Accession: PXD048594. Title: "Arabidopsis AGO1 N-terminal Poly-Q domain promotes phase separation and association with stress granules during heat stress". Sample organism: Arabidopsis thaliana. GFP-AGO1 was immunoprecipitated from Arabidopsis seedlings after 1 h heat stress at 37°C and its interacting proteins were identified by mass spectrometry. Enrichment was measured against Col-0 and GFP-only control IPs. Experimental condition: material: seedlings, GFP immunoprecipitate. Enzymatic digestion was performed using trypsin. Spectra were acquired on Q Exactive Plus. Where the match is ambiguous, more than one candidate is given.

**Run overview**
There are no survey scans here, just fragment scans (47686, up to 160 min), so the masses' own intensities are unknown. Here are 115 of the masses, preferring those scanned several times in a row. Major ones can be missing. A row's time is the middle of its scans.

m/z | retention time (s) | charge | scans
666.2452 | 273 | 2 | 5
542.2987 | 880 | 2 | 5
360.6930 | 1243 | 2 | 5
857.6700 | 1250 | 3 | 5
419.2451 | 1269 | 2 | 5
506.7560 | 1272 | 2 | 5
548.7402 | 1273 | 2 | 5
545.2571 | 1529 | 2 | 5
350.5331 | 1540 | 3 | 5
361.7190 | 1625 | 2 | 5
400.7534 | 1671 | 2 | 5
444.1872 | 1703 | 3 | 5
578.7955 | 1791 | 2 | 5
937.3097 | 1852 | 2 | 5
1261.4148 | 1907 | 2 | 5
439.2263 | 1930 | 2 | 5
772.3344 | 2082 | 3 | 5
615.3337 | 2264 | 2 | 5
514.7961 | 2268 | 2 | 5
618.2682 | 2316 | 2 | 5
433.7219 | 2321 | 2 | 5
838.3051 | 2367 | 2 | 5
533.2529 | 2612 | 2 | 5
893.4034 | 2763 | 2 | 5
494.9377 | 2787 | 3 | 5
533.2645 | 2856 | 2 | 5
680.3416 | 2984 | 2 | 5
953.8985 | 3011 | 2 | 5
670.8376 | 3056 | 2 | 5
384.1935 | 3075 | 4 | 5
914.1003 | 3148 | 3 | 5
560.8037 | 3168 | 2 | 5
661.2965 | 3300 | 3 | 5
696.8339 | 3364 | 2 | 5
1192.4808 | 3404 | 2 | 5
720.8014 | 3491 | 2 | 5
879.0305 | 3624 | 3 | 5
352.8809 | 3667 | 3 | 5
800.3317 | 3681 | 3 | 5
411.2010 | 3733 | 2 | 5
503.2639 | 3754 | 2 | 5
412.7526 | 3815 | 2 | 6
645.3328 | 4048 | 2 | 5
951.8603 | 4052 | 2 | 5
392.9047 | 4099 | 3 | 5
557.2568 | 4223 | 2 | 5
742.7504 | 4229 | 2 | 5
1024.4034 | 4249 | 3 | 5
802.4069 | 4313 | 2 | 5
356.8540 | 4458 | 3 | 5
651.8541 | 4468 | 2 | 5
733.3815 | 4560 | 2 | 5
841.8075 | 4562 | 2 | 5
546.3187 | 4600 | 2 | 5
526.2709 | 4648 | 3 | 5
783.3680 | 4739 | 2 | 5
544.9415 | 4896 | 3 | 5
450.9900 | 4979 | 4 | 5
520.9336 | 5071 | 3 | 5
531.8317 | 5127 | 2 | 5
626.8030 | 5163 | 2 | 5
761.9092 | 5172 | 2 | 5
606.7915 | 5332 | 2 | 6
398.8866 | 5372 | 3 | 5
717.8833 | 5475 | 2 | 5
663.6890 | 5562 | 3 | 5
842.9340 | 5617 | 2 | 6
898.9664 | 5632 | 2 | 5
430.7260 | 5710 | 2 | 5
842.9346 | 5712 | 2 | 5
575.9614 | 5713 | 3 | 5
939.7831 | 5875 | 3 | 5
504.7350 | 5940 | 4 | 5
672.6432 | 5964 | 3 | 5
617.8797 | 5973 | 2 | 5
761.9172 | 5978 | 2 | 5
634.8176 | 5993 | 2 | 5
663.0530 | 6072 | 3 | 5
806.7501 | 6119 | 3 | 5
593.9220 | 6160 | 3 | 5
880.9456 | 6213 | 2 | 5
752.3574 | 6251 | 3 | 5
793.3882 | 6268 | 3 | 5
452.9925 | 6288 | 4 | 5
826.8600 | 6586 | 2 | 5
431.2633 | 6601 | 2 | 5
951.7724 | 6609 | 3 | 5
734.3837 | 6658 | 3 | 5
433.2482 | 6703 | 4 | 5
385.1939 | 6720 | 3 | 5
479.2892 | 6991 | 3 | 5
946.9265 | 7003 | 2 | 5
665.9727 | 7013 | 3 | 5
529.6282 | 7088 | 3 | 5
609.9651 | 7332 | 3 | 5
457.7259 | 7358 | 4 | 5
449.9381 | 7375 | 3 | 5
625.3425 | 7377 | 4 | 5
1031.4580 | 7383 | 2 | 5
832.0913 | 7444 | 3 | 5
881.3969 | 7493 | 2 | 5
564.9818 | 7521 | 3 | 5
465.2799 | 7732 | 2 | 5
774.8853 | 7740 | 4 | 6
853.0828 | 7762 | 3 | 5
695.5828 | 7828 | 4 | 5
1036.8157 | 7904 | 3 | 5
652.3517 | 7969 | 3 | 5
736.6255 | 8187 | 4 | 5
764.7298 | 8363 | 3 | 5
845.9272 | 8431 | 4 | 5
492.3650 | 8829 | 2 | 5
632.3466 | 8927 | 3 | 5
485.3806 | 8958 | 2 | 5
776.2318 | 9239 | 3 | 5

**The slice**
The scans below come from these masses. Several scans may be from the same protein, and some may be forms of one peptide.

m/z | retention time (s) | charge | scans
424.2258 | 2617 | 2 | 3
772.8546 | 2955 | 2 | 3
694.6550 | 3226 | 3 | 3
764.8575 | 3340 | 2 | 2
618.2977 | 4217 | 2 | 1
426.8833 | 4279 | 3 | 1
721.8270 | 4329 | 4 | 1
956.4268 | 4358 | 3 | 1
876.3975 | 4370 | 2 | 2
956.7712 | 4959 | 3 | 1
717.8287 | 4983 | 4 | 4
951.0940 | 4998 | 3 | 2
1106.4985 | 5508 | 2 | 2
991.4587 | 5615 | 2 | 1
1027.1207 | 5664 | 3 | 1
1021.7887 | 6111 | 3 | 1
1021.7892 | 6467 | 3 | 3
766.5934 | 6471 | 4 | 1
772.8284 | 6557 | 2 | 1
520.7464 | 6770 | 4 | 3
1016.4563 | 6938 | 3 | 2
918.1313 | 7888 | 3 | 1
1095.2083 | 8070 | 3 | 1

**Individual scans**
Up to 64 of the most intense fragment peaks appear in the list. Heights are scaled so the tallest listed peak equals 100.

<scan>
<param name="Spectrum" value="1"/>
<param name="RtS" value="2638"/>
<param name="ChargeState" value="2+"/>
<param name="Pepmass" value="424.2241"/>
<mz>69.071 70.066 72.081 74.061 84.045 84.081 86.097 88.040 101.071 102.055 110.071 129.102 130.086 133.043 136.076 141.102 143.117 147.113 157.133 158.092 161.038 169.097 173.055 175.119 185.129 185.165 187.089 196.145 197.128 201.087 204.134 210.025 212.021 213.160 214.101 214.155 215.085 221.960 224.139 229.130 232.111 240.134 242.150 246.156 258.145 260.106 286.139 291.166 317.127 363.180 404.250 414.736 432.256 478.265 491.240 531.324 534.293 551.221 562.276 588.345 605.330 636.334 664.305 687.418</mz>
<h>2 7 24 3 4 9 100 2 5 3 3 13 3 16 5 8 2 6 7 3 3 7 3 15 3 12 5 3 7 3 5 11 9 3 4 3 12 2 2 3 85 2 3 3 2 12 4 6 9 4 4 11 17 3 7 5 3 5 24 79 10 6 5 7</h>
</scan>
Assignment: C(+57.02)VGVSVAR
Estimated probability: 90%
Could also be: none found
Identified fragments:
y1: 175.119
y2: 246.156
y4: 432.256
y5: 531.324
y6: 588.345
y7: 687.418
b2: 260.106
b3: 317.127
y1-NH3: 158.092
y2-NH3: 229.130
a1: 133.043
a2: 232.111
int SVA-H2O: 240.134
int SVA: 258.145
imm(V): 72.081

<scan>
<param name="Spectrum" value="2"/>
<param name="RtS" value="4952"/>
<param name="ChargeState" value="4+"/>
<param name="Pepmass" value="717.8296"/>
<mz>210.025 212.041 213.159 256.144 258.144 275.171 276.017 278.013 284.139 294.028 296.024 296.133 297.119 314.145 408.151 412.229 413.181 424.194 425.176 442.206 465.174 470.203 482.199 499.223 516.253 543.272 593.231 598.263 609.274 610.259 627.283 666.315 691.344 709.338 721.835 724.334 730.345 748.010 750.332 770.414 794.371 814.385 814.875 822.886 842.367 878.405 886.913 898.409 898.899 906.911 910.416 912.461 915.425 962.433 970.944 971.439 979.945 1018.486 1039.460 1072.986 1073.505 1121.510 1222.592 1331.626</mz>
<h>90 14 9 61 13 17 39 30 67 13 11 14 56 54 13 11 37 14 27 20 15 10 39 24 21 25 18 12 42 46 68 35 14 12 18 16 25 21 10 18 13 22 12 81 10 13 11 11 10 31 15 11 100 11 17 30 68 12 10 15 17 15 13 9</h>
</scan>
Assignment: QGQQGQPWEGQGQQGQQGFRDMHQK
Estimated probability: 99%
Could also be: none found
Identified fragments:
y2: 275.171
y3: 412.229
y4: 543.272
y8: 1018.486
y11: 1331.626
y11 2+: 666.315
y12 2+: 730.345
y13 2+: 794.371
y14 2+: 822.886
y15 2+: 886.913
y16 2+: 915.425
y17 2+: 979.945
y18 2+: 1072.986
y19 2+: 1121.510
y19 3+: 748.010
b3: 314.145
b4: 442.206
b5: 499.223
b6: 627.283
b7: 724.334
b8: 910.416
b9: 1039.460
y2-NH3: 258.144
y12-NH3 2+: 721.835
y15-NH3 2+: 878.405
y16-NH3 2+: 906.911
y17-H2O 2+: 970.944
y17-NH3 2+: 971.439
b3-H2O: 296.133
b3-NH3: 297.119
b4-H2O: 424.194
b4-NH3: 425.176
b5-NH3: 482.199
b6-H2O: 609.274
b6-NH3: 610.259
int PW-CO: 256.144
int PW: 284.139
int PWE: 413.181
int PWEG: 470.203
int PWEGQ: 598.263

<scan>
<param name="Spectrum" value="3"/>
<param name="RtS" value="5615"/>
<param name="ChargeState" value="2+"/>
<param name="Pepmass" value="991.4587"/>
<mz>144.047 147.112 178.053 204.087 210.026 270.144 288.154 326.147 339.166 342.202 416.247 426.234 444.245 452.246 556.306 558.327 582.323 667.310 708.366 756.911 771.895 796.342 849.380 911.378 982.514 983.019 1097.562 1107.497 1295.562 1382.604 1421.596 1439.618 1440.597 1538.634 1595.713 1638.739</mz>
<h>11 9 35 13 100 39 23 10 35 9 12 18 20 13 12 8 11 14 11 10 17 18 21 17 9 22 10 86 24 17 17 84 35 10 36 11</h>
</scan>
Assignment: SSLVGVGSGMPVDESSSQMK
Estimated probability: 90%
Could also be: none found
Identified fragments:
y1: 147.112
y6: 667.310
y7: 796.342
y8: 911.378
y10: 1107.497
y12: 1295.562
y13: 1382.604
y14: 1439.618
y16: 1595.713
b3: 288.154
b5: 444.245
y14-H2O: 1421.596
b3-H2O: 270.144
b5-H2O: 426.234
b7-H2O: 582.323
a5: 416.247

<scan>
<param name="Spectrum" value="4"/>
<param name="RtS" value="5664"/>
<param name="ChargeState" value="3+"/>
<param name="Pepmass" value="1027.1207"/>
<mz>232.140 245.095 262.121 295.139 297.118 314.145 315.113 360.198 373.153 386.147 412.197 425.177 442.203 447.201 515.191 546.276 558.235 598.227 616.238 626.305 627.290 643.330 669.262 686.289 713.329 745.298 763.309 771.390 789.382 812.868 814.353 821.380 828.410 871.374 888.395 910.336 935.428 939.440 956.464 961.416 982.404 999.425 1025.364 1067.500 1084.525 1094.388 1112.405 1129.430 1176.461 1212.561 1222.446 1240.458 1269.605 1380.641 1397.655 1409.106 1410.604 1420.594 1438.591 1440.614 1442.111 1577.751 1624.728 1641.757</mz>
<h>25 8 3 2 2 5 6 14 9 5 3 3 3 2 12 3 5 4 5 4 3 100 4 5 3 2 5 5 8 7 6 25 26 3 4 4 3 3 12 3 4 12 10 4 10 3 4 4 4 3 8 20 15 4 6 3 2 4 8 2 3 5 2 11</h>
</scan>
Assignment: VVPGC(+57.02)AETFM(+15.99)DSQPM(+15.99)QGQQQGQPWQGR
Estimated probability: 90%
Could also be: none found
Identified fragments:
y2: 232.140
y3: 360.198
y4: 546.276
y5: 643.330
y6: 771.390
y7: 828.410
y8: 956.464
y9: 1084.525
y11: 1269.605
y12: 1397.655
y14: 1641.757
y14 2+: 821.380
b7: 713.329
b13: 1438.591
y5-NH3: 626.305
y8-NH3: 939.440
y9-NH3: 1067.500
y12-NH3: 1380.641
y14-CH4SO: 1577.751
y14-NH3: 1624.728
y14-CH4SO 2+: 789.382
y14-NH3 2+: 812.868
b13-H2O: 1420.594
a13: 1410.604
int PM(+15.99): 245.095
int QGQ: 314.145
int PGC(+57.02): 315.113
int QPM(+15.99): 373.153
int PGC(+57.02)A: 386.147
int QPW: 412.197
int QGQQ: 442.203
int PGC(+57.02)AE: 515.191
int PM(+15.99)QGQ: 558.235
int PGC(+57.02)AET: 616.238
int PM(+15.99)QGQQ: 686.289

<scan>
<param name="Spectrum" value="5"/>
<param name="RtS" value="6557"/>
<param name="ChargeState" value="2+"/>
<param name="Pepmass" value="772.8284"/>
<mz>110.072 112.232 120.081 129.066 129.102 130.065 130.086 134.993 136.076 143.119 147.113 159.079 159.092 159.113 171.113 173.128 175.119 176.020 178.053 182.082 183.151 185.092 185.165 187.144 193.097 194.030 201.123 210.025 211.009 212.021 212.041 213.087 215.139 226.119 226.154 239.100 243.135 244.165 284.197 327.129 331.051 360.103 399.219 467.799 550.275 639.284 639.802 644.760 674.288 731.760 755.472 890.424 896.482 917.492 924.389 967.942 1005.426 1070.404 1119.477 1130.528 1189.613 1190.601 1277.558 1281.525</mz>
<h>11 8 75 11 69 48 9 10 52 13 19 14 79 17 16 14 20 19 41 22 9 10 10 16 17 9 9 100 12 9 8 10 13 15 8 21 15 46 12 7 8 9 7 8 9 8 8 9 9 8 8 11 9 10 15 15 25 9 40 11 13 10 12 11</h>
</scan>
Assignment: unassigned

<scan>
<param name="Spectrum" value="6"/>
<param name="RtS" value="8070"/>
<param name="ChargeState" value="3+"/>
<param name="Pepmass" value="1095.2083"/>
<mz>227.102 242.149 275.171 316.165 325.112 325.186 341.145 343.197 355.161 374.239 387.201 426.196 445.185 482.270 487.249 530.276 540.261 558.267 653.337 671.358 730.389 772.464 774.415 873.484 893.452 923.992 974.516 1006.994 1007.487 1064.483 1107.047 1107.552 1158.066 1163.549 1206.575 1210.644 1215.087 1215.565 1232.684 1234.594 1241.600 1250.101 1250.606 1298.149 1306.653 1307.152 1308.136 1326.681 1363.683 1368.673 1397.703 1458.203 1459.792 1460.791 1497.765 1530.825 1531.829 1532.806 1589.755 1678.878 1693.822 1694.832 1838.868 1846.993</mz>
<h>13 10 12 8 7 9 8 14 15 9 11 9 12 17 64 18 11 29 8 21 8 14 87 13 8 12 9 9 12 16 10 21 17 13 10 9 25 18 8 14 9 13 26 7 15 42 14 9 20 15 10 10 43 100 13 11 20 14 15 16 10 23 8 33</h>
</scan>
Assignment: LAGGAGMILAN(+0.98)TAESGEELTADSHLVPATMVGAK
Estimated probability: 65%
Could also be: other (confidence 35%)
Identified fragments:
y3: 275.171
y4: 374.239
y8: 774.415
y9: 873.484
y12: 1210.644
y15: 1497.765
y20 2+: 1006.994
y22 2+: 1107.047
y24 2+: 1215.087
y25 2+: 1250.606
y26 2+: 1307.152
y27 2+: 1363.683
b3: 242.149
b7: 558.267
b8: 671.358
y24-NH3 2+: 1206.575
y25-H2O 2+: 1241.600
y26-H2O 2+: 1298.149
b7-H2O: 540.261
b8-H2O: 653.337
a7: 530.276
y20 2+ isotope: 1007.487
y22 2+ isotope: 1107.552

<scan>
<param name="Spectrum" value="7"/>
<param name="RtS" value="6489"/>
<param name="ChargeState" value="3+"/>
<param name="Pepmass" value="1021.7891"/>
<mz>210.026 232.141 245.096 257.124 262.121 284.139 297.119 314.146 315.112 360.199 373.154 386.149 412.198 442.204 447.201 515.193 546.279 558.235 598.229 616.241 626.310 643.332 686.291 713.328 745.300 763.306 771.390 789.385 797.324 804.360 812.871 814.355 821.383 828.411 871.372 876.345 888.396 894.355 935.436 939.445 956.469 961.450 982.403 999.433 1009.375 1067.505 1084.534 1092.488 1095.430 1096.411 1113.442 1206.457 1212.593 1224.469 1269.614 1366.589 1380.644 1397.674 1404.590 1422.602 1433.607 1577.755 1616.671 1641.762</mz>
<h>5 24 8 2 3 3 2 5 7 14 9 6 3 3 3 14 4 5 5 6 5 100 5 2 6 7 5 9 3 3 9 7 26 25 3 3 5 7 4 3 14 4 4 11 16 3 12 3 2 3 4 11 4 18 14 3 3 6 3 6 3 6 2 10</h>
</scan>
Relative to scan 4, this peptide measures about 15.99 Da lighter. The peaks in common include scan 4's y6, y7, y8, y9, y11, y12, y14 and y14 2+. Moved by the same mass: scan 4's b13 to 1422.602.
Assignment: VVPGC(+57.02)AETFMDSQPM(+15.99)QGQQQGQPWQGR
Estimated probability: 98%
Could also be: none found
Identified fragments:
y2: 232.141
y3: 360.199
y4: 546.279
y5: 643.332
y6: 771.390
y7: 828.411
y8: 956.469
y9: 1084.534
y10: 1212.593
y11: 1269.614
y12: 1397.674
y14: 1641.762
y14 2+: 821.383
b7: 713.328
b9: 961.450
b10: 1092.488
b13: 1422.602
y5-NH3: 626.310
y8-NH3: 939.445
y9-NH3: 1067.505
y12-NH3: 1380.644
y14-CH4SO: 1577.755
y14-CH4SO 2+: 789.385
y14-NH3 2+: 812.871
b13-H2O: 1404.590
int PM(+15.99): 245.096
int QQ: 257.124
int PW: 284.139
int QGQ: 314.146
int PGC(+57.02): 315.112
int QPM(+15.99): 373.154
int PGC(+57.02)A: 386.149
int QPW: 412.198
int QGQQ: 442.204
int PGC(+57.02)AE: 515.193
int PM(+15.99)QGQ: 558.235
int PGC(+57.02)AET: 616.241
int PM(+15.99)QGQQ: 686.291

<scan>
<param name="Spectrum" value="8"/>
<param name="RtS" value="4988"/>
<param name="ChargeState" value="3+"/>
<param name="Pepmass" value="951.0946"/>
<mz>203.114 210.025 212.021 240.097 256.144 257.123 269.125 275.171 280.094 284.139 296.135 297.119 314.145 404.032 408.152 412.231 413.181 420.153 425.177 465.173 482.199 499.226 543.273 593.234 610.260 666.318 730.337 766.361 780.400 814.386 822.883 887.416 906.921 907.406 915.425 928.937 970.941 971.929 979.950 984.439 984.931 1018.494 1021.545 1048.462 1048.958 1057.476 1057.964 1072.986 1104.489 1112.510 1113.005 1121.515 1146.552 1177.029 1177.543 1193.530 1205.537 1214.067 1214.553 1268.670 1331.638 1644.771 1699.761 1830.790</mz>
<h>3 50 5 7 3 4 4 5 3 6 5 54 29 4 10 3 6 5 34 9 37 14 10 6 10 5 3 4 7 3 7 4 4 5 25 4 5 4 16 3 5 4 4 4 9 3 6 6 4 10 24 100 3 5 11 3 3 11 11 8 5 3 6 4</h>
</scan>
Compared with scan 2, this peptide measures about 17.03 Da lighter. Shared peaks include scan 2's y11, y11 2+, y12 2+, y14 2+, y16 2+, y17 2+, y18 2+ and y19 2+. Moved by the same mass: scan 2's b3 to 297.119, b4 to 425.177, b5 to 482.199, b6 to 610.260.
Assignment: (-17.03)-QGQQGQPWEGQGQQGQQGFRDMHQK
Estimated probability: 99%
Could also be: none found
Identified fragments:
y2: 275.171
y3: 412.231
y4: 543.273
y6: 814.386
y8: 1018.494
y9: 1146.552
y11: 1331.638
y11 2+: 666.318
y12 2+: 730.337
y14: 1644.771
y14 2+: 822.883
y16 2+: 915.425
y17 2+: 979.950
y18 2+: 1072.986
y19 2+: 1121.515
y21 2+: 1214.067
b3: 297.119
b4: 425.177
b5: 482.199
b6: 610.260
y16-NH3 2+: 906.921
y17-H2O 2+: 970.941
y19-H2O 2+: 1112.510
y19-NH3 2+: 1113.005
y20-NH3 2+: 1177.029
y21-NH3 2+: 1205.537
b3-NH3: 280.094
b4-NH3: 408.152
b5-NH3: 465.173
b6-NH3: 593.234
a3: 269.125
int PW-CO: 256.144
int QQ: 257.123
int PW: 284.139
int GQQ: 314.145
int PWE: 413.181

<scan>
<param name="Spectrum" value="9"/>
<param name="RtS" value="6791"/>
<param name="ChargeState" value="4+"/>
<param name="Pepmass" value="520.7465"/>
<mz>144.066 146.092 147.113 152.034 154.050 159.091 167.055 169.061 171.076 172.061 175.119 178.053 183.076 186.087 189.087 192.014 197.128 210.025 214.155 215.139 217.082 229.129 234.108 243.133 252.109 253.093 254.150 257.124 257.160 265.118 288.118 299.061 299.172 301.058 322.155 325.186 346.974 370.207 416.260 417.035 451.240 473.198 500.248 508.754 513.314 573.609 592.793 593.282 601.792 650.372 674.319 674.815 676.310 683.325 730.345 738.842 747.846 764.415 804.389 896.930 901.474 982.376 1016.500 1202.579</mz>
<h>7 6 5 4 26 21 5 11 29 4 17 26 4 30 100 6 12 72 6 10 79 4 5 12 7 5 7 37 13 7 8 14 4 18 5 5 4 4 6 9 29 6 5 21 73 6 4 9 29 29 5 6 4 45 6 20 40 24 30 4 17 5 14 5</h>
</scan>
Assignment: SEAGQIEYWDHNHPQLR
Estimated probability: 99%
Could also be: none found
Identified fragments:
y1: 175.119
y3: 416.260
y4: 513.314
y4 2+: 257.160
y5: 650.372
y6: 764.415
y7: 901.474
y7 2+: 451.240
y8: 1016.500
y8 2+: 508.754
y9: 1202.579
y9 2+: 601.792
y10 2+: 683.325
y11 2+: 747.846
y12 2+: 804.389
y14 2+: 896.930
b2: 217.082
b3: 288.118
b5: 473.198
y9-H2O 2+: 592.793
y9-NH3 2+: 593.282
y10-H2O 2+: 674.319
y10-NH3 2+: 674.815
y11-H2O 2+: 738.842
a2: 189.087
int GQ: 186.087
int IE-CO: 215.139
int IE: 243.133
int HN: 252.109
int DH: 253.093
int AGQ: 257.124
int GQI: 299.172
int AGQI: 370.207
imm(W): 159.091

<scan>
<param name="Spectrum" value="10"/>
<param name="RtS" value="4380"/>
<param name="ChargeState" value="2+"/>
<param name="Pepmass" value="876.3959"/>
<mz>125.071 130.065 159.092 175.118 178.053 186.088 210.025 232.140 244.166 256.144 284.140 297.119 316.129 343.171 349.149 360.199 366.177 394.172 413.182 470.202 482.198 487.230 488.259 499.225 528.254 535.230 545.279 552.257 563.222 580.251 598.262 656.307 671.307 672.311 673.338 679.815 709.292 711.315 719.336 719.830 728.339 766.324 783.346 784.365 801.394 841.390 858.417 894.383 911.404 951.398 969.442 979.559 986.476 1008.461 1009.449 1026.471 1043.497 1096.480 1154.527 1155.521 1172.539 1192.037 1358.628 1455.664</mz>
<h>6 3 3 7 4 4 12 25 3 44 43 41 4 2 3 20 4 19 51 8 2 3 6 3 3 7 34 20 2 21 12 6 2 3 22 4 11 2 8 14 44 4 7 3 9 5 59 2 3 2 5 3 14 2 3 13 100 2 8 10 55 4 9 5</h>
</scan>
Assignment: (-17.03)-QGQPWEGQGQQGQQGR
Estimated probability: 99%
Could also be: none found
Identified fragments:
y1: 175.118
y2: 232.140
y3: 360.199
y4: 488.259
y5: 545.279
y6: 673.338
y7: 801.394
y8: 858.417
y9: 986.476
y10: 1043.497
y11: 1172.539
y12: 1358.628
y12 2+: 679.815
y13: 1455.664
y13 2+: 728.339
b3: 297.119
b4: 394.172
b5: 580.251
b6: 709.292
b9: 951.398
y3-NH3: 343.171
y5-NH3: 528.254
y6-NH3: 656.307
y7-NH3: 784.365
y8-NH3: 841.390
y9-NH3: 969.442
y10-NH3: 1026.471
y11-H2O: 1154.527
y11-NH3: 1155.521
y13-H2O 2+: 719.336
y13-NH3 2+: 719.830
b5-NH3: 563.222
a4: 366.177
a5: 552.257
int GQ: 186.088
int PW-CO: 256.144
int PW: 284.140
int WE: 316.129
int PWE: 413.182
int PWEG: 470.202
int PWEGQ: 598.262
imm(W): 159.092

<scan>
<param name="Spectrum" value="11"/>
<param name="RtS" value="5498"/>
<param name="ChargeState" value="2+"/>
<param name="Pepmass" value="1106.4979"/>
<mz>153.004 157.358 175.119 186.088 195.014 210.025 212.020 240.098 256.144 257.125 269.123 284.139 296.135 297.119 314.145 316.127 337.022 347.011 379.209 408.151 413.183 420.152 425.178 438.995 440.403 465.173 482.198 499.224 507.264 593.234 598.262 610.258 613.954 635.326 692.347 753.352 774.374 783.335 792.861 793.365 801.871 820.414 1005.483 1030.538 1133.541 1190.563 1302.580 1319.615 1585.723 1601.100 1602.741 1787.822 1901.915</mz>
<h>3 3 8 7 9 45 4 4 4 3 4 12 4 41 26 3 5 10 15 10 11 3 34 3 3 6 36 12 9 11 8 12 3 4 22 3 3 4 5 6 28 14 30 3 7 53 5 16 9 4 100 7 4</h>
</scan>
Compared with scan 8, the neutral mass is about 639.28 Da lighter. Shared peaks include scan 8's b3, b4, b5 and b6. Moved by the same mass, divided by the ion's charge: that scan's y8 to 379.209 (y3 here), y9 to 507.264 (y4 here), y11 to 692.347 (y6 here), y14 to 1005.483 (y9 here), y18 2+ to 753.352 (y13 2+ here).
Assignment: (-17.03)-QGQQGQPWEGQGQQGQQGFR
Estimated probability: 99%
Could also be: none found
Identified fragments:
y1: 175.119
y3: 379.209
y4: 507.264
y5: 635.326
y6: 692.347
y7: 820.414
y9: 1005.483
y10: 1133.541
y11: 1190.563
y12: 1319.615
y13 2+: 753.352
y14: 1602.741
y14 2+: 801.871
y16: 1787.822
b3: 297.119
b4: 425.178
b5: 482.198
b6: 610.258
y12-NH3: 1302.580
y14-NH3: 1585.723
y14-H2O 2+: 792.861
y14-NH3 2+: 793.365
b4-NH3: 408.151
b5-NH3: 465.173
b6-NH3: 593.234
a3: 269.123
int GQ: 186.088
int PW-CO: 256.144
int QQ: 257.125
int PW: 284.139
int GQQ: 314.145
int WE: 316.127
int PWE: 413.183
int PWEGQ: 598.262

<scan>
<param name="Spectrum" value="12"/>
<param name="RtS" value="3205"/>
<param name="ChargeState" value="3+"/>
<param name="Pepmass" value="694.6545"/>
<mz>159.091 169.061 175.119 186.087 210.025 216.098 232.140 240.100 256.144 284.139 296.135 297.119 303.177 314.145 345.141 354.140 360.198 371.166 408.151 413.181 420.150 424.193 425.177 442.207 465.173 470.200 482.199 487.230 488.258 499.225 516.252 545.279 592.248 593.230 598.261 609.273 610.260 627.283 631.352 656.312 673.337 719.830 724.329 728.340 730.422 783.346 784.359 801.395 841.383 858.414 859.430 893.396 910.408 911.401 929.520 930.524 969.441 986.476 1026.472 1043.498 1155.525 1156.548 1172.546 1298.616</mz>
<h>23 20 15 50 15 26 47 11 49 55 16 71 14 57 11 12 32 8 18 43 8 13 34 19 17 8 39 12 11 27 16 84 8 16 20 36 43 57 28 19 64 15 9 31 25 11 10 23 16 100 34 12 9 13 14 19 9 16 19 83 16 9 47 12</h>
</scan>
Compared with scan 10, this peptide measures about 330.16 Da heavier. Shared peaks include scan 10's y5, y6, y7, y8, y9, y10, y11 and y13 2+. Moved by the same mass: that scan's b3 to 627.283 (b6 here), b4 to 724.329 (b7 here), b5 to 910.408 (b8 here).
Assignment: QGQQGQPWEGQGQQGQQGR
Estimated probability: 99%
Could also be: none found
Identified fragments:
y1: 175.119
y2: 232.140
y3: 360.198
y4: 488.258
y5: 545.279
y6: 673.337
y7: 801.395
y8: 858.414
y9: 986.476
y10: 1043.498
y11: 1172.546
y13 2+: 728.340
b2: 186.087
b3: 314.145
b4: 442.207
b5: 499.225
b6: 627.283
b7: 724.329
b8: 910.408
y6-NH3: 656.312
y8-NH3: 841.383
y9-NH3: 969.441
y10-NH3: 1026.472
y13-NH3 2+: 719.830
b2-NH3: 169.061
b3-H2O: 296.135
b3-NH3: 297.119
b4-H2O: 424.193
b4-NH3: 425.177
b5-NH3: 482.199
b6-H2O: 609.273
b6-NH3: 610.260
b8-NH3: 893.396
int PW-CO: 256.144
int PW: 284.139
int GQQG: 371.166
int PWE: 413.181
int PWEG: 470.200
int PWEGQ: 598.261
imm(W): 159.091
Likely interfering peptide: TNENAQVNTLAGR, charge 2, m/z 694.35; its peaks: b2 216.098, y3 303.177, b3 345.141, y6 631.352, y7 730.422, y9 929.520

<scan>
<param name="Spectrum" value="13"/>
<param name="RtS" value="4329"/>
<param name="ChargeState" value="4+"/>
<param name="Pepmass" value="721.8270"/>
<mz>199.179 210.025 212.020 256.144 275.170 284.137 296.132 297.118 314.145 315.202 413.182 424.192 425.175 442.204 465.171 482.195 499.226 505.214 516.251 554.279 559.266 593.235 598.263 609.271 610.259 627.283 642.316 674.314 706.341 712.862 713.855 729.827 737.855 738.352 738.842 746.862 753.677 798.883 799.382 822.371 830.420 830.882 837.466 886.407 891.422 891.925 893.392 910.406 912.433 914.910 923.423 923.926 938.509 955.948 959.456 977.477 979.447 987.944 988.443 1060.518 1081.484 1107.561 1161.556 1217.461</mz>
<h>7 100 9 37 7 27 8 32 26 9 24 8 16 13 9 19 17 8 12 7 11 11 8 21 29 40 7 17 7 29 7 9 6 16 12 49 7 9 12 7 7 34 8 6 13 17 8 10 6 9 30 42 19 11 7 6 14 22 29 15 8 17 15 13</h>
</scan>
Relative to scan 2, this peptide measures about 15.99 Da heavier. The peaks in common include scan 2's b3, b4, b5, b6, b8 and y2. Moved by the same mass, divided by the ion's charge: that scan's y4 to 559.266, y11 2+ to 674.314, y12 2+ to 738.352, y14 2+ to 830.882, y16 2+ to 923.423.
Assignment: QGQQGQPWEGQGQQGQQGFRDM(+15.99)HQK
Estimated probability: 98%
Could also be: none found
Identified fragments:
y2: 275.170
y4: 559.266
y11 2+: 674.314
y12 2+: 738.352
y14 2+: 830.882
y16 2+: 923.423
y17 2+: 987.944
b3: 314.145
b4: 442.204
b5: 499.226
b6: 627.283
b8: 910.406
y7-H2O: 959.456
y11-CH4SO 2+: 642.316
y12-CH4SO 2+: 706.341
y12-NH3 2+: 729.827
y14-CH4SO 2+: 798.883
y14-NH3 2+: 822.371
y15-NH3 2+: 886.407
y16-CH4SO 2+: 891.422
y16-NH3 2+: 914.910
y17-CH4SO 2+: 955.948
b3-H2O: 296.132
b3-NH3: 297.118
b4-H2O: 424.192
b4-NH3: 425.175
b5-NH3: 482.195
b6-H2O: 609.271
b6-NH3: 610.259
b8-NH3: 893.392
int PW-CO: 256.144
int PW: 284.137
int PWE: 413.182
int PWEGQ: 598.263
y14-CH4SO 2+ isotope: 799.382
y16-CH4SO 2+ isotope: 891.925
y16 2+ isotope: 923.926
y17 2+ isotope: 988.443

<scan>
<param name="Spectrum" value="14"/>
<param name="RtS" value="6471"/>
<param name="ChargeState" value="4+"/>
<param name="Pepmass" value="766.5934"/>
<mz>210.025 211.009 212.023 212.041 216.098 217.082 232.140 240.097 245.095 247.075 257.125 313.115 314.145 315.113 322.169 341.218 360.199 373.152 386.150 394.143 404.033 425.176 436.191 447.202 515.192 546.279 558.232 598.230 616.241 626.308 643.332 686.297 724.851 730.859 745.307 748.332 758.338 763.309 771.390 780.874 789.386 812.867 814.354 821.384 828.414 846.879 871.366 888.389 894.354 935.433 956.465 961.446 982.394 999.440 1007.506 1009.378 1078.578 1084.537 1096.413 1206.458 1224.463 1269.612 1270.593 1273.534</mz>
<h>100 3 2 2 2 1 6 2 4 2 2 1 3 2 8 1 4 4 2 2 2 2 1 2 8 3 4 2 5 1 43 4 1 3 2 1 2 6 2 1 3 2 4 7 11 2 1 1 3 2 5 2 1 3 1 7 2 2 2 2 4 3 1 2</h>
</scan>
The same neutral mass as scan 7, at another charge and at about the same time. Recurring here: scan 7's y4, y5, y6, y7, y8, y9, y11 and y14 2+.
Assignment: VVPGC(+57.02)AETFMDSQPM(+15.99)QGQQQGQPWQGR
Estimated probability: 85%
Could also be: other (confidence 15%)
Identified fragments:
y2: 232.140
y3: 360.199
y4: 546.279
y5: 643.332
y5 2+: 322.169
y6: 771.390
y7: 828.414
y8: 956.465
y9: 1084.537
y11: 1269.612
y14 2+: 821.384
b9: 961.446
y5-NH3: 626.308
y14-CH4SO 2+: 789.386
y14-NH3 2+: 812.867
int QGQ: 314.145
int PGC(+57.02): 315.113
int QPM(+15.99): 373.152
int PGC(+57.02)A: 386.150
int FMD: 394.143
int PGC(+57.02)AE: 515.192
int PM(+15.99)QGQ: 558.232
int PGC(+57.02)AET: 616.241
int PM(+15.99)QGQQ: 686.297

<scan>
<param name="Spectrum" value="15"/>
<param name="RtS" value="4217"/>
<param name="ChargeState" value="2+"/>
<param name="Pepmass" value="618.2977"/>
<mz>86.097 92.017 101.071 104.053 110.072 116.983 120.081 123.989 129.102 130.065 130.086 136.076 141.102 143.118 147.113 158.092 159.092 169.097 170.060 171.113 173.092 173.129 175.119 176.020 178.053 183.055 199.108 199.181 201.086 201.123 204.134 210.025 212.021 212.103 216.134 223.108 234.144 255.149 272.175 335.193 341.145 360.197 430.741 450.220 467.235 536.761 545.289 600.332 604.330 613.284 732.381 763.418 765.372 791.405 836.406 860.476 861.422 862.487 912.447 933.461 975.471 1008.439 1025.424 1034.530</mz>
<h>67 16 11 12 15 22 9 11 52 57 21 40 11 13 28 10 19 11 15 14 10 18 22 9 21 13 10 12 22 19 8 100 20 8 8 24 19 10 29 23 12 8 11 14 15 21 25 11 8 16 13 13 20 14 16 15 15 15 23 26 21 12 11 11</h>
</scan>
Assignment: YPNEQMLGQR
Estimated probability: 99%
Could also be: none found
Identified fragments:
y1: 175.119
y3: 360.197
y5: 604.330
y6: 732.381
y7: 861.422
y8: 975.471
y9 2+: 536.761
y1-NH3: 158.092
imm(L/I): 86.097
imm(Q): 101.071
imm(M): 104.053
imm(Y): 136.076

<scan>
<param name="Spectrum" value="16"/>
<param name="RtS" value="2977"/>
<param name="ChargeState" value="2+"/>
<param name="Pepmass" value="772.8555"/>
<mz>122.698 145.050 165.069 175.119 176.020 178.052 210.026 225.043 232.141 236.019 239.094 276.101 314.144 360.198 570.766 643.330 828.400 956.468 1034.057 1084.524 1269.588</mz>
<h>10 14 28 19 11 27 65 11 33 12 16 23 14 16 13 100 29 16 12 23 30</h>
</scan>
Against scan 14, the neutral mass is about 1518.65 Da lighter. Recurring here: scan 14's y2, y3, y5, y7, y8 and y9.
Assignment: M(+15.99)QGQQQGQPWQGR
Estimated probability: 99%
Could also be: none found
Identified fragments:
y1: 175.119
y2: 232.141
y3: 360.198
y5: 643.330
y7: 828.400
y8: 956.468
y9: 1084.524
b2: 276.101
int QGQ: 314.144

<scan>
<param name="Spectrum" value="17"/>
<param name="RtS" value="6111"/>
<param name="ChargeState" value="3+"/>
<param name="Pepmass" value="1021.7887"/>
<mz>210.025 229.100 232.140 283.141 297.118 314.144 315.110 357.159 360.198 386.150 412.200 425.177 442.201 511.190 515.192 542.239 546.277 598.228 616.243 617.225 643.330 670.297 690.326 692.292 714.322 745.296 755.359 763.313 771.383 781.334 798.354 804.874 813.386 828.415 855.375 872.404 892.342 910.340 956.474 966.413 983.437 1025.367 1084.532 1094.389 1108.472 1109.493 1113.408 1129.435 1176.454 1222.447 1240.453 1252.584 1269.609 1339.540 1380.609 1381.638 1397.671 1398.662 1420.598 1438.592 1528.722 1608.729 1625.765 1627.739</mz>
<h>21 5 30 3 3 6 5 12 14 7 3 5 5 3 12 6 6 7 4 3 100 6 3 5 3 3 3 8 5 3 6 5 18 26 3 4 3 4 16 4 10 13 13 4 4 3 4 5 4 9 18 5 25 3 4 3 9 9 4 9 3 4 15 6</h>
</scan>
Same neutral mass as scan 14, in a different charge state, but 6 min earlier. A modification may sit on another residue here, which would move the fragments between the two sites. Shared peaks include that scan's y3, y4, y5, y6, y7, y8, y9 and y11.
Assignment: VVPGC(+57.02)AETFM(+15.99)DSQPMQGQQQGQPWQGR
Estimated probability: 95%
Could also be: none found
Identified fragments:
y2: 232.140
y3: 360.198
y4: 546.277
y5: 643.330
y6: 771.383
y7: 828.415
y8: 956.474
y9: 1084.532
y11: 1269.609
y12: 1397.671
y13: 1528.722
y14: 1625.765
y14 2+: 813.386
b10: 1108.472
b13: 1438.592
y11-NH3: 1252.584
y14-NH3: 1608.729
y14-NH3 2+: 804.874
b13-H2O: 1420.598
int PM: 229.100
int GQP: 283.141
int QGQ: 314.144
int PGC(+57.02): 315.110
int QPM: 357.159
int PGC(+57.02)A: 386.150
int QPW: 412.200
int QGQQ: 442.201
int TFM(+15.99)D: 511.190
int PGC(+57.02)AE: 515.192
int PMQGQ: 542.239
int PGC(+57.02)AET: 616.243
int PMQGQQ: 670.297
y12 isotope: 1398.662

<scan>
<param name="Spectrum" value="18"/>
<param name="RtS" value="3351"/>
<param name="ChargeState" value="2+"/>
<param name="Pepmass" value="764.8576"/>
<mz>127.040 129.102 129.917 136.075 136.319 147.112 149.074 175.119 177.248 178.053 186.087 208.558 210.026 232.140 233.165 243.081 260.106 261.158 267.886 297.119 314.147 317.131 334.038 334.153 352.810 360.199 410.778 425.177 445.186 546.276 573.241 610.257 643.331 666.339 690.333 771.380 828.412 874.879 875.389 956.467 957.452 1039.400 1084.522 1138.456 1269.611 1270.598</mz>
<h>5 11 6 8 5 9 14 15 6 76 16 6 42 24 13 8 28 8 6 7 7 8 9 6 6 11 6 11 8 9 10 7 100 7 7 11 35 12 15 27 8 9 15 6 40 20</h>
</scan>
Compared with scan 16, this peptide measures about 16.00 Da lighter. Recurring here: scan 16's y1, y2, y3, y5, y7, y8 and y9. Moved by the same mass: that scan's b2 to 260.106.
Assignment: MQGQQQGQPWQGR
Estimated probability: 99%
Could also be: none found
Identified fragments:
y1: 175.119
y2: 232.140
y3: 360.199
y4: 546.276
y5: 643.331
y6: 771.380
y7: 828.412
y8: 956.467
y9: 1084.522
y11: 1269.611
b2: 260.106
b3: 317.131
b4: 445.186
b5: 573.241
b2-NH3: 243.081
int QG: 186.087
int QGQ: 314.147

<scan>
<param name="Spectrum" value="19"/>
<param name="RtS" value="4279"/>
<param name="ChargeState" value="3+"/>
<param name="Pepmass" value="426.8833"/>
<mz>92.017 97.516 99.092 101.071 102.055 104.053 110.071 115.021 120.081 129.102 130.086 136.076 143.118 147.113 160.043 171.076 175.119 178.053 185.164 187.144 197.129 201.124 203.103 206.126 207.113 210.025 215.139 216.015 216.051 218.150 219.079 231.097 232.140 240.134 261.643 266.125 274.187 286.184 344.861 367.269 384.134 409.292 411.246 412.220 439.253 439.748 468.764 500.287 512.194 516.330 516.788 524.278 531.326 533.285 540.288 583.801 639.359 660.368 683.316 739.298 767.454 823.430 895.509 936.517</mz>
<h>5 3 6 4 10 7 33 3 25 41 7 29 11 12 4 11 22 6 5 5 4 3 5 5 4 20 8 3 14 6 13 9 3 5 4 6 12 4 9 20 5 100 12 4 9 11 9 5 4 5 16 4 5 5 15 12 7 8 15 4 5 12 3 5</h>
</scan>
Assignment: DMHQKVEHVR
Estimated probability: 99%
Could also be: none found
Identified fragments:
y1: 175.119
y2: 274.187
y3: 411.246
y3 2+: 206.126
y4: 540.288
y5: 639.359
y6: 767.454
y7: 895.509
y8 2+: 516.788
y8 3+: 344.861
b3: 384.134
b4: 512.194
y4-H2O 2+: 261.643
y7-H2O 2+: 439.253
y7-NH3 2+: 439.748
a2: 219.079
imm(Q): 101.071
imm(E): 102.055
imm(M): 104.053
imm(H): 110.071

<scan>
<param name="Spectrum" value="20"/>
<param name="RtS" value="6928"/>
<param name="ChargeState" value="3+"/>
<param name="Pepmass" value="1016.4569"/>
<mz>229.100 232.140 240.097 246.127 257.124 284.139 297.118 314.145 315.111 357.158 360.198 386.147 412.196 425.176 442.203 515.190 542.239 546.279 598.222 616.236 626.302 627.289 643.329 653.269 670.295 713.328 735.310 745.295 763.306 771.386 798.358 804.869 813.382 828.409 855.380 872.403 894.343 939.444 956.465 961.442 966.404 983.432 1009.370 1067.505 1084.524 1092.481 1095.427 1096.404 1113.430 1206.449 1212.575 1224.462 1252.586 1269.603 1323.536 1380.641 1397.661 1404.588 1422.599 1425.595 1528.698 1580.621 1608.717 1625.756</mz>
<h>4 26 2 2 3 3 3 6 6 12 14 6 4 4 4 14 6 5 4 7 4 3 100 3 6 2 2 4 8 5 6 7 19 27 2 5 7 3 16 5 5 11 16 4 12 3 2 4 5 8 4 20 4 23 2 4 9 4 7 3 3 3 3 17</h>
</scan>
Relative to scan 17, the neutral mass is about 16.00 Da lighter. Recurring here: that scan's y7, y8, y9, y11, y12, y13, y14 and y14 2+. Shifted by that mass: scan 17's b10 to 1092.481, b13 to 1422.599.
Assignment: VVPGC(+57.02)AETFMDSQPMQGQQQGQPWQGR
Estimated probability: 99%
Could also be: none found
Identified fragments:
y2: 232.140
y3: 360.198
y4: 546.279
y5: 643.329
y6: 771.386
y7: 828.409
y8: 956.465
y9: 1084.524
y10: 1212.575
y11: 1269.603
y12: 1397.661
y13: 1528.698
y14: 1625.756
y14 2+: 813.382
y26 3+: 983.432
b7: 713.328
b9: 961.442
b10: 1092.481
b13: 1422.599
y5-NH3: 626.302
y8-NH3: 939.444
y9-NH3: 1067.505
y11-NH3: 1252.586
y12-NH3: 1380.641
y14-NH3: 1608.717
y14-NH3 2+: 804.869
b13-H2O: 1404.588
int PM: 229.100
int QQ: 257.124
int PW: 284.139
int QGQ: 314.145
int PGC(+57.02): 315.111
int QPM: 357.158
int PGC(+57.02)A: 386.147
int QPW: 412.196
int QGQQ: 442.203
int PGC(+57.02)AE: 515.190
int PMQGQ: 542.239
int PGC(+57.02)AET: 616.236
int PMQGQQ: 670.295

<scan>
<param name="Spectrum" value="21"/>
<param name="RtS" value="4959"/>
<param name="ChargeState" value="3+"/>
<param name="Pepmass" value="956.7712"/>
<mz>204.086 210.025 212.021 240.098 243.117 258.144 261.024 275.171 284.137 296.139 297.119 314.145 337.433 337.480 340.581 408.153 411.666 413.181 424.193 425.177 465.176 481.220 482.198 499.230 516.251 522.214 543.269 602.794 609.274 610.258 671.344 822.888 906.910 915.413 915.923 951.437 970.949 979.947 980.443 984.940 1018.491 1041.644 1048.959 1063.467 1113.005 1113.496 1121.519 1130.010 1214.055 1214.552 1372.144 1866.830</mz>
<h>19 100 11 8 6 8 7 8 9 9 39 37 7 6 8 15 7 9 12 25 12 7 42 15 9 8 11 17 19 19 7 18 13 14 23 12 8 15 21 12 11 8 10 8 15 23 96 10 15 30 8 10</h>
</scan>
Same neutral mass as scan 2, in a different charge state and at about the same time. Recurring here: scan 2's b5, y2, y4, y8, y14 2+, y16 2+, y17 2+ and y19 2+.
Assignment: QGQQGQPWEGQGQQGQQGFRDMHQK
Estimated probability: 90%
Could also be: none found
Identified fragments:
y2: 275.171
y4: 543.269
y8: 1018.491
y14 2+: 822.888
y16 2+: 915.413
y17 2+: 979.947
y19 2+: 1121.519
y21 2+: 1214.055
b3: 314.145
b5: 499.230
y2-NH3: 258.144
y16-NH3 2+: 906.910
y17-H2O 2+: 970.949
y19-NH3 2+: 1113.005
b3-H2O: 296.139
b3-NH3: 297.119
b4-H2O: 424.193
b4-NH3: 425.177
b5-H2O: 481.220
b5-NH3: 482.198
b6-H2O: 609.274
b6-NH3: 610.258
int PWE: 413.181
y17 2+ isotope: 980.443
y21 2+ isotope: 1214.552

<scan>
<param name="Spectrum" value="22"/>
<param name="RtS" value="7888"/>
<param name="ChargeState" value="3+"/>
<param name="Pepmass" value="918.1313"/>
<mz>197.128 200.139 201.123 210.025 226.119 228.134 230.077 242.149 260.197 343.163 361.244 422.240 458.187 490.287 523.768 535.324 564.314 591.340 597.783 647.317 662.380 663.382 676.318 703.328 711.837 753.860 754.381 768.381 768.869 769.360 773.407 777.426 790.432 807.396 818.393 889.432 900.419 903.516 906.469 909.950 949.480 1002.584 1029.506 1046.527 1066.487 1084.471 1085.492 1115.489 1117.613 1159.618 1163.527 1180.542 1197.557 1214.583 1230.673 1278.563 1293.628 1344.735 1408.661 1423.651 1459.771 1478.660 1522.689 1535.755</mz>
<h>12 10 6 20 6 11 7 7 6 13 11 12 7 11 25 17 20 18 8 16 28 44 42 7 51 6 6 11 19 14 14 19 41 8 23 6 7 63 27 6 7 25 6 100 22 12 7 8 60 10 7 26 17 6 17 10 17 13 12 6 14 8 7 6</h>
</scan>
Assignment: VPPQLQNEC(+57.02)NLDNLDVLQATETIK
Estimated probability: 95%
Could also be: PVPQLQNEC(+57.02)NLDNLDVLQATETIK (confidence 5%)
The order of two neighbouring residues is in doubt.
Identified fragments (top candidate):
y2: 260.197
y3: 361.244
y4: 490.287
y5: 591.340
y7: 790.432
y8: 903.516
y9: 1002.584
y10: 1117.613
y12: 1344.735
y13: 1459.771
b2: 197.128
b4: 422.240
b5: 535.324
b6: 663.382
b7: 777.426
b8: 906.469
b10: 1180.542
b11: 1293.628
b12: 1408.661
b13: 1522.689
y7-NH3: 773.407
b10-NH3: 1163.527
int NL-CO: 200.139
int PQ: 226.119
int NL: 228.134
int DN: 230.077
int QL: 242.149
int NLD: 343.163
int DNLD: 458.187
int PPQLQ: 564.314

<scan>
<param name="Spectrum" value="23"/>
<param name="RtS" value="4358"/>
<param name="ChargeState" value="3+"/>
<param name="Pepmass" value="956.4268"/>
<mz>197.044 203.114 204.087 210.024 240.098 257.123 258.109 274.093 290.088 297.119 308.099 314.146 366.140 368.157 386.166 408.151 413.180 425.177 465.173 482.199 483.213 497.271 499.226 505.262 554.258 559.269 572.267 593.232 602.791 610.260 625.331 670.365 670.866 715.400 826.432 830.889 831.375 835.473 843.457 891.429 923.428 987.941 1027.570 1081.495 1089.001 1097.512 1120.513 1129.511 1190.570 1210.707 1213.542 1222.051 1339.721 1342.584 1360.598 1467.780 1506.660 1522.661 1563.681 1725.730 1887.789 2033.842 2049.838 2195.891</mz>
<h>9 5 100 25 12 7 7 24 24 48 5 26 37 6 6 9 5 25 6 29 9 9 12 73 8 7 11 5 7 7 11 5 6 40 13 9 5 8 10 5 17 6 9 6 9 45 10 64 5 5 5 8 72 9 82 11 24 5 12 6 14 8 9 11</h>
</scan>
Compared with scan 8, this peptide measures about 16.00 Da heavier. The peaks in common include scan 8's b3, b4, b5 and b6. Shifted by that mass, divided by the ion's charge: that scan's y4 to 559.269, y14 2+ to 830.889, y16 2+ to 923.428, y17 2+ to 987.941, y19 2+ to 1129.511.
Assignment: (-17.03)-QGQQGQPWEGQGQQGQQGFRDM(+15.99)HQK
Estimated probability: 90%
Could also be: none found
Identified fragments:
y4: 559.269
y14 2+: 830.889
y16 2+: 923.428
y17 2+: 987.941
y19 2+: 1129.511
y21 2+: 1222.051
b3: 297.119
b4: 425.177
b5: 482.199
b6: 610.260
y16-CH4SO 2+: 891.429
y19-CH4SO 2+: 1097.512
y19-H2O 2+: 1120.513
y21-NH3 2+: 1213.542
b4-NH3: 408.151
b5-NH3: 465.173
b6-NH3: 593.232
int GQQ: 314.146
int PWE: 413.180

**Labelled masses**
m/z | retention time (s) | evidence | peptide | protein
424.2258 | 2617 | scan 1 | C(+57.02)VGVSVAR | CRC
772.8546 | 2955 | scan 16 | M(+15.99)QGQQQGQPWQGR | CRC
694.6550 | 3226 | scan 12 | QGQQGQPWEGQGQQGQQGR | CRC
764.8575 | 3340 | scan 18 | MQGQQQGQPWQGR | CRC
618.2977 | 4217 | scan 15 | YPNEQMLGQR | LACS2
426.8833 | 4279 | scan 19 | DMHQKVEHVR | CRC
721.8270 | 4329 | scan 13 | QGQQGQPWEGQGQQGQQGFRDM(+15.99)HQK | CRC
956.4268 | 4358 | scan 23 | (-17.03)-QGQQGQPWEGQGQQGQQGFRDM(+15.99)HQK | CRC
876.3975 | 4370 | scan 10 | (-17.03)-QGQPWEGQGQQGQQGR | CRC
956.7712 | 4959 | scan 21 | QGQQGQPWEGQGQQGQQGFRDMHQK | CRC
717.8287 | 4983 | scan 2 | QGQQGQPWEGQGQQGQQGFRDMHQK | CRC
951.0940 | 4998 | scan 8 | (-17.03)-QGQQGQPWEGQGQQGQQGFRDMHQK | CRC
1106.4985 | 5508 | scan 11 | (-17.03)-QGQQGQPWEGQGQQGQQGFR | CRC
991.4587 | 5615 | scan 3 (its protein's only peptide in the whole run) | SSLVGVGSGMPVDESSSQMK | HSD5 (rests on one peptide)
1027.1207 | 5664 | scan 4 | VVPGC(+57.02)AETFM(+15.99)DSQPM(+15.99)QGQQQGQPWQGR | CRC
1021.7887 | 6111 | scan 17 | VVPGC(+57.02)AETFM(+15.99)DSQPMQGQQQGQPWQGR | CRC
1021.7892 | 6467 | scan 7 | VVPGC(+57.02)AETFMDSQPM(+15.99)QGQQQGQPWQGR | CRC
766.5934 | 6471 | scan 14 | VVPGC(+57.02)AETFMDSQPM(+15.99)QGQQQGQPWQGR | CRC
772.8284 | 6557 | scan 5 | unknown | -
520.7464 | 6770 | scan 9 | SEAGQIEYWDHNHPQLR | CRC
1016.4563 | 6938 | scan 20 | VVPGC(+57.02)AETFMDSQPMQGQQQGQPWQGR | CRC
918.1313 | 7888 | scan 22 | VPPQLQNEC(+57.02)NLDNLDVLQATETIK | CRC
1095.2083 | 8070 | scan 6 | LAGGAGMILAN(+0.98)TAESGEELTADSHLVPATMVGAK (uncertain) | SBT1.4, if the peptide is right

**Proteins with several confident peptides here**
- Scans 1, 2, 4, 7, 8, 9, 10, 11, 12, 13, 14, 16, 17, 18, 19, 20, 21, 22 and 23: 10 peptides of 12S seed storage protein CRC (CRC, Q96318). These scans cover residues 29-77, 109-154 and 171-200 of its 524 residues.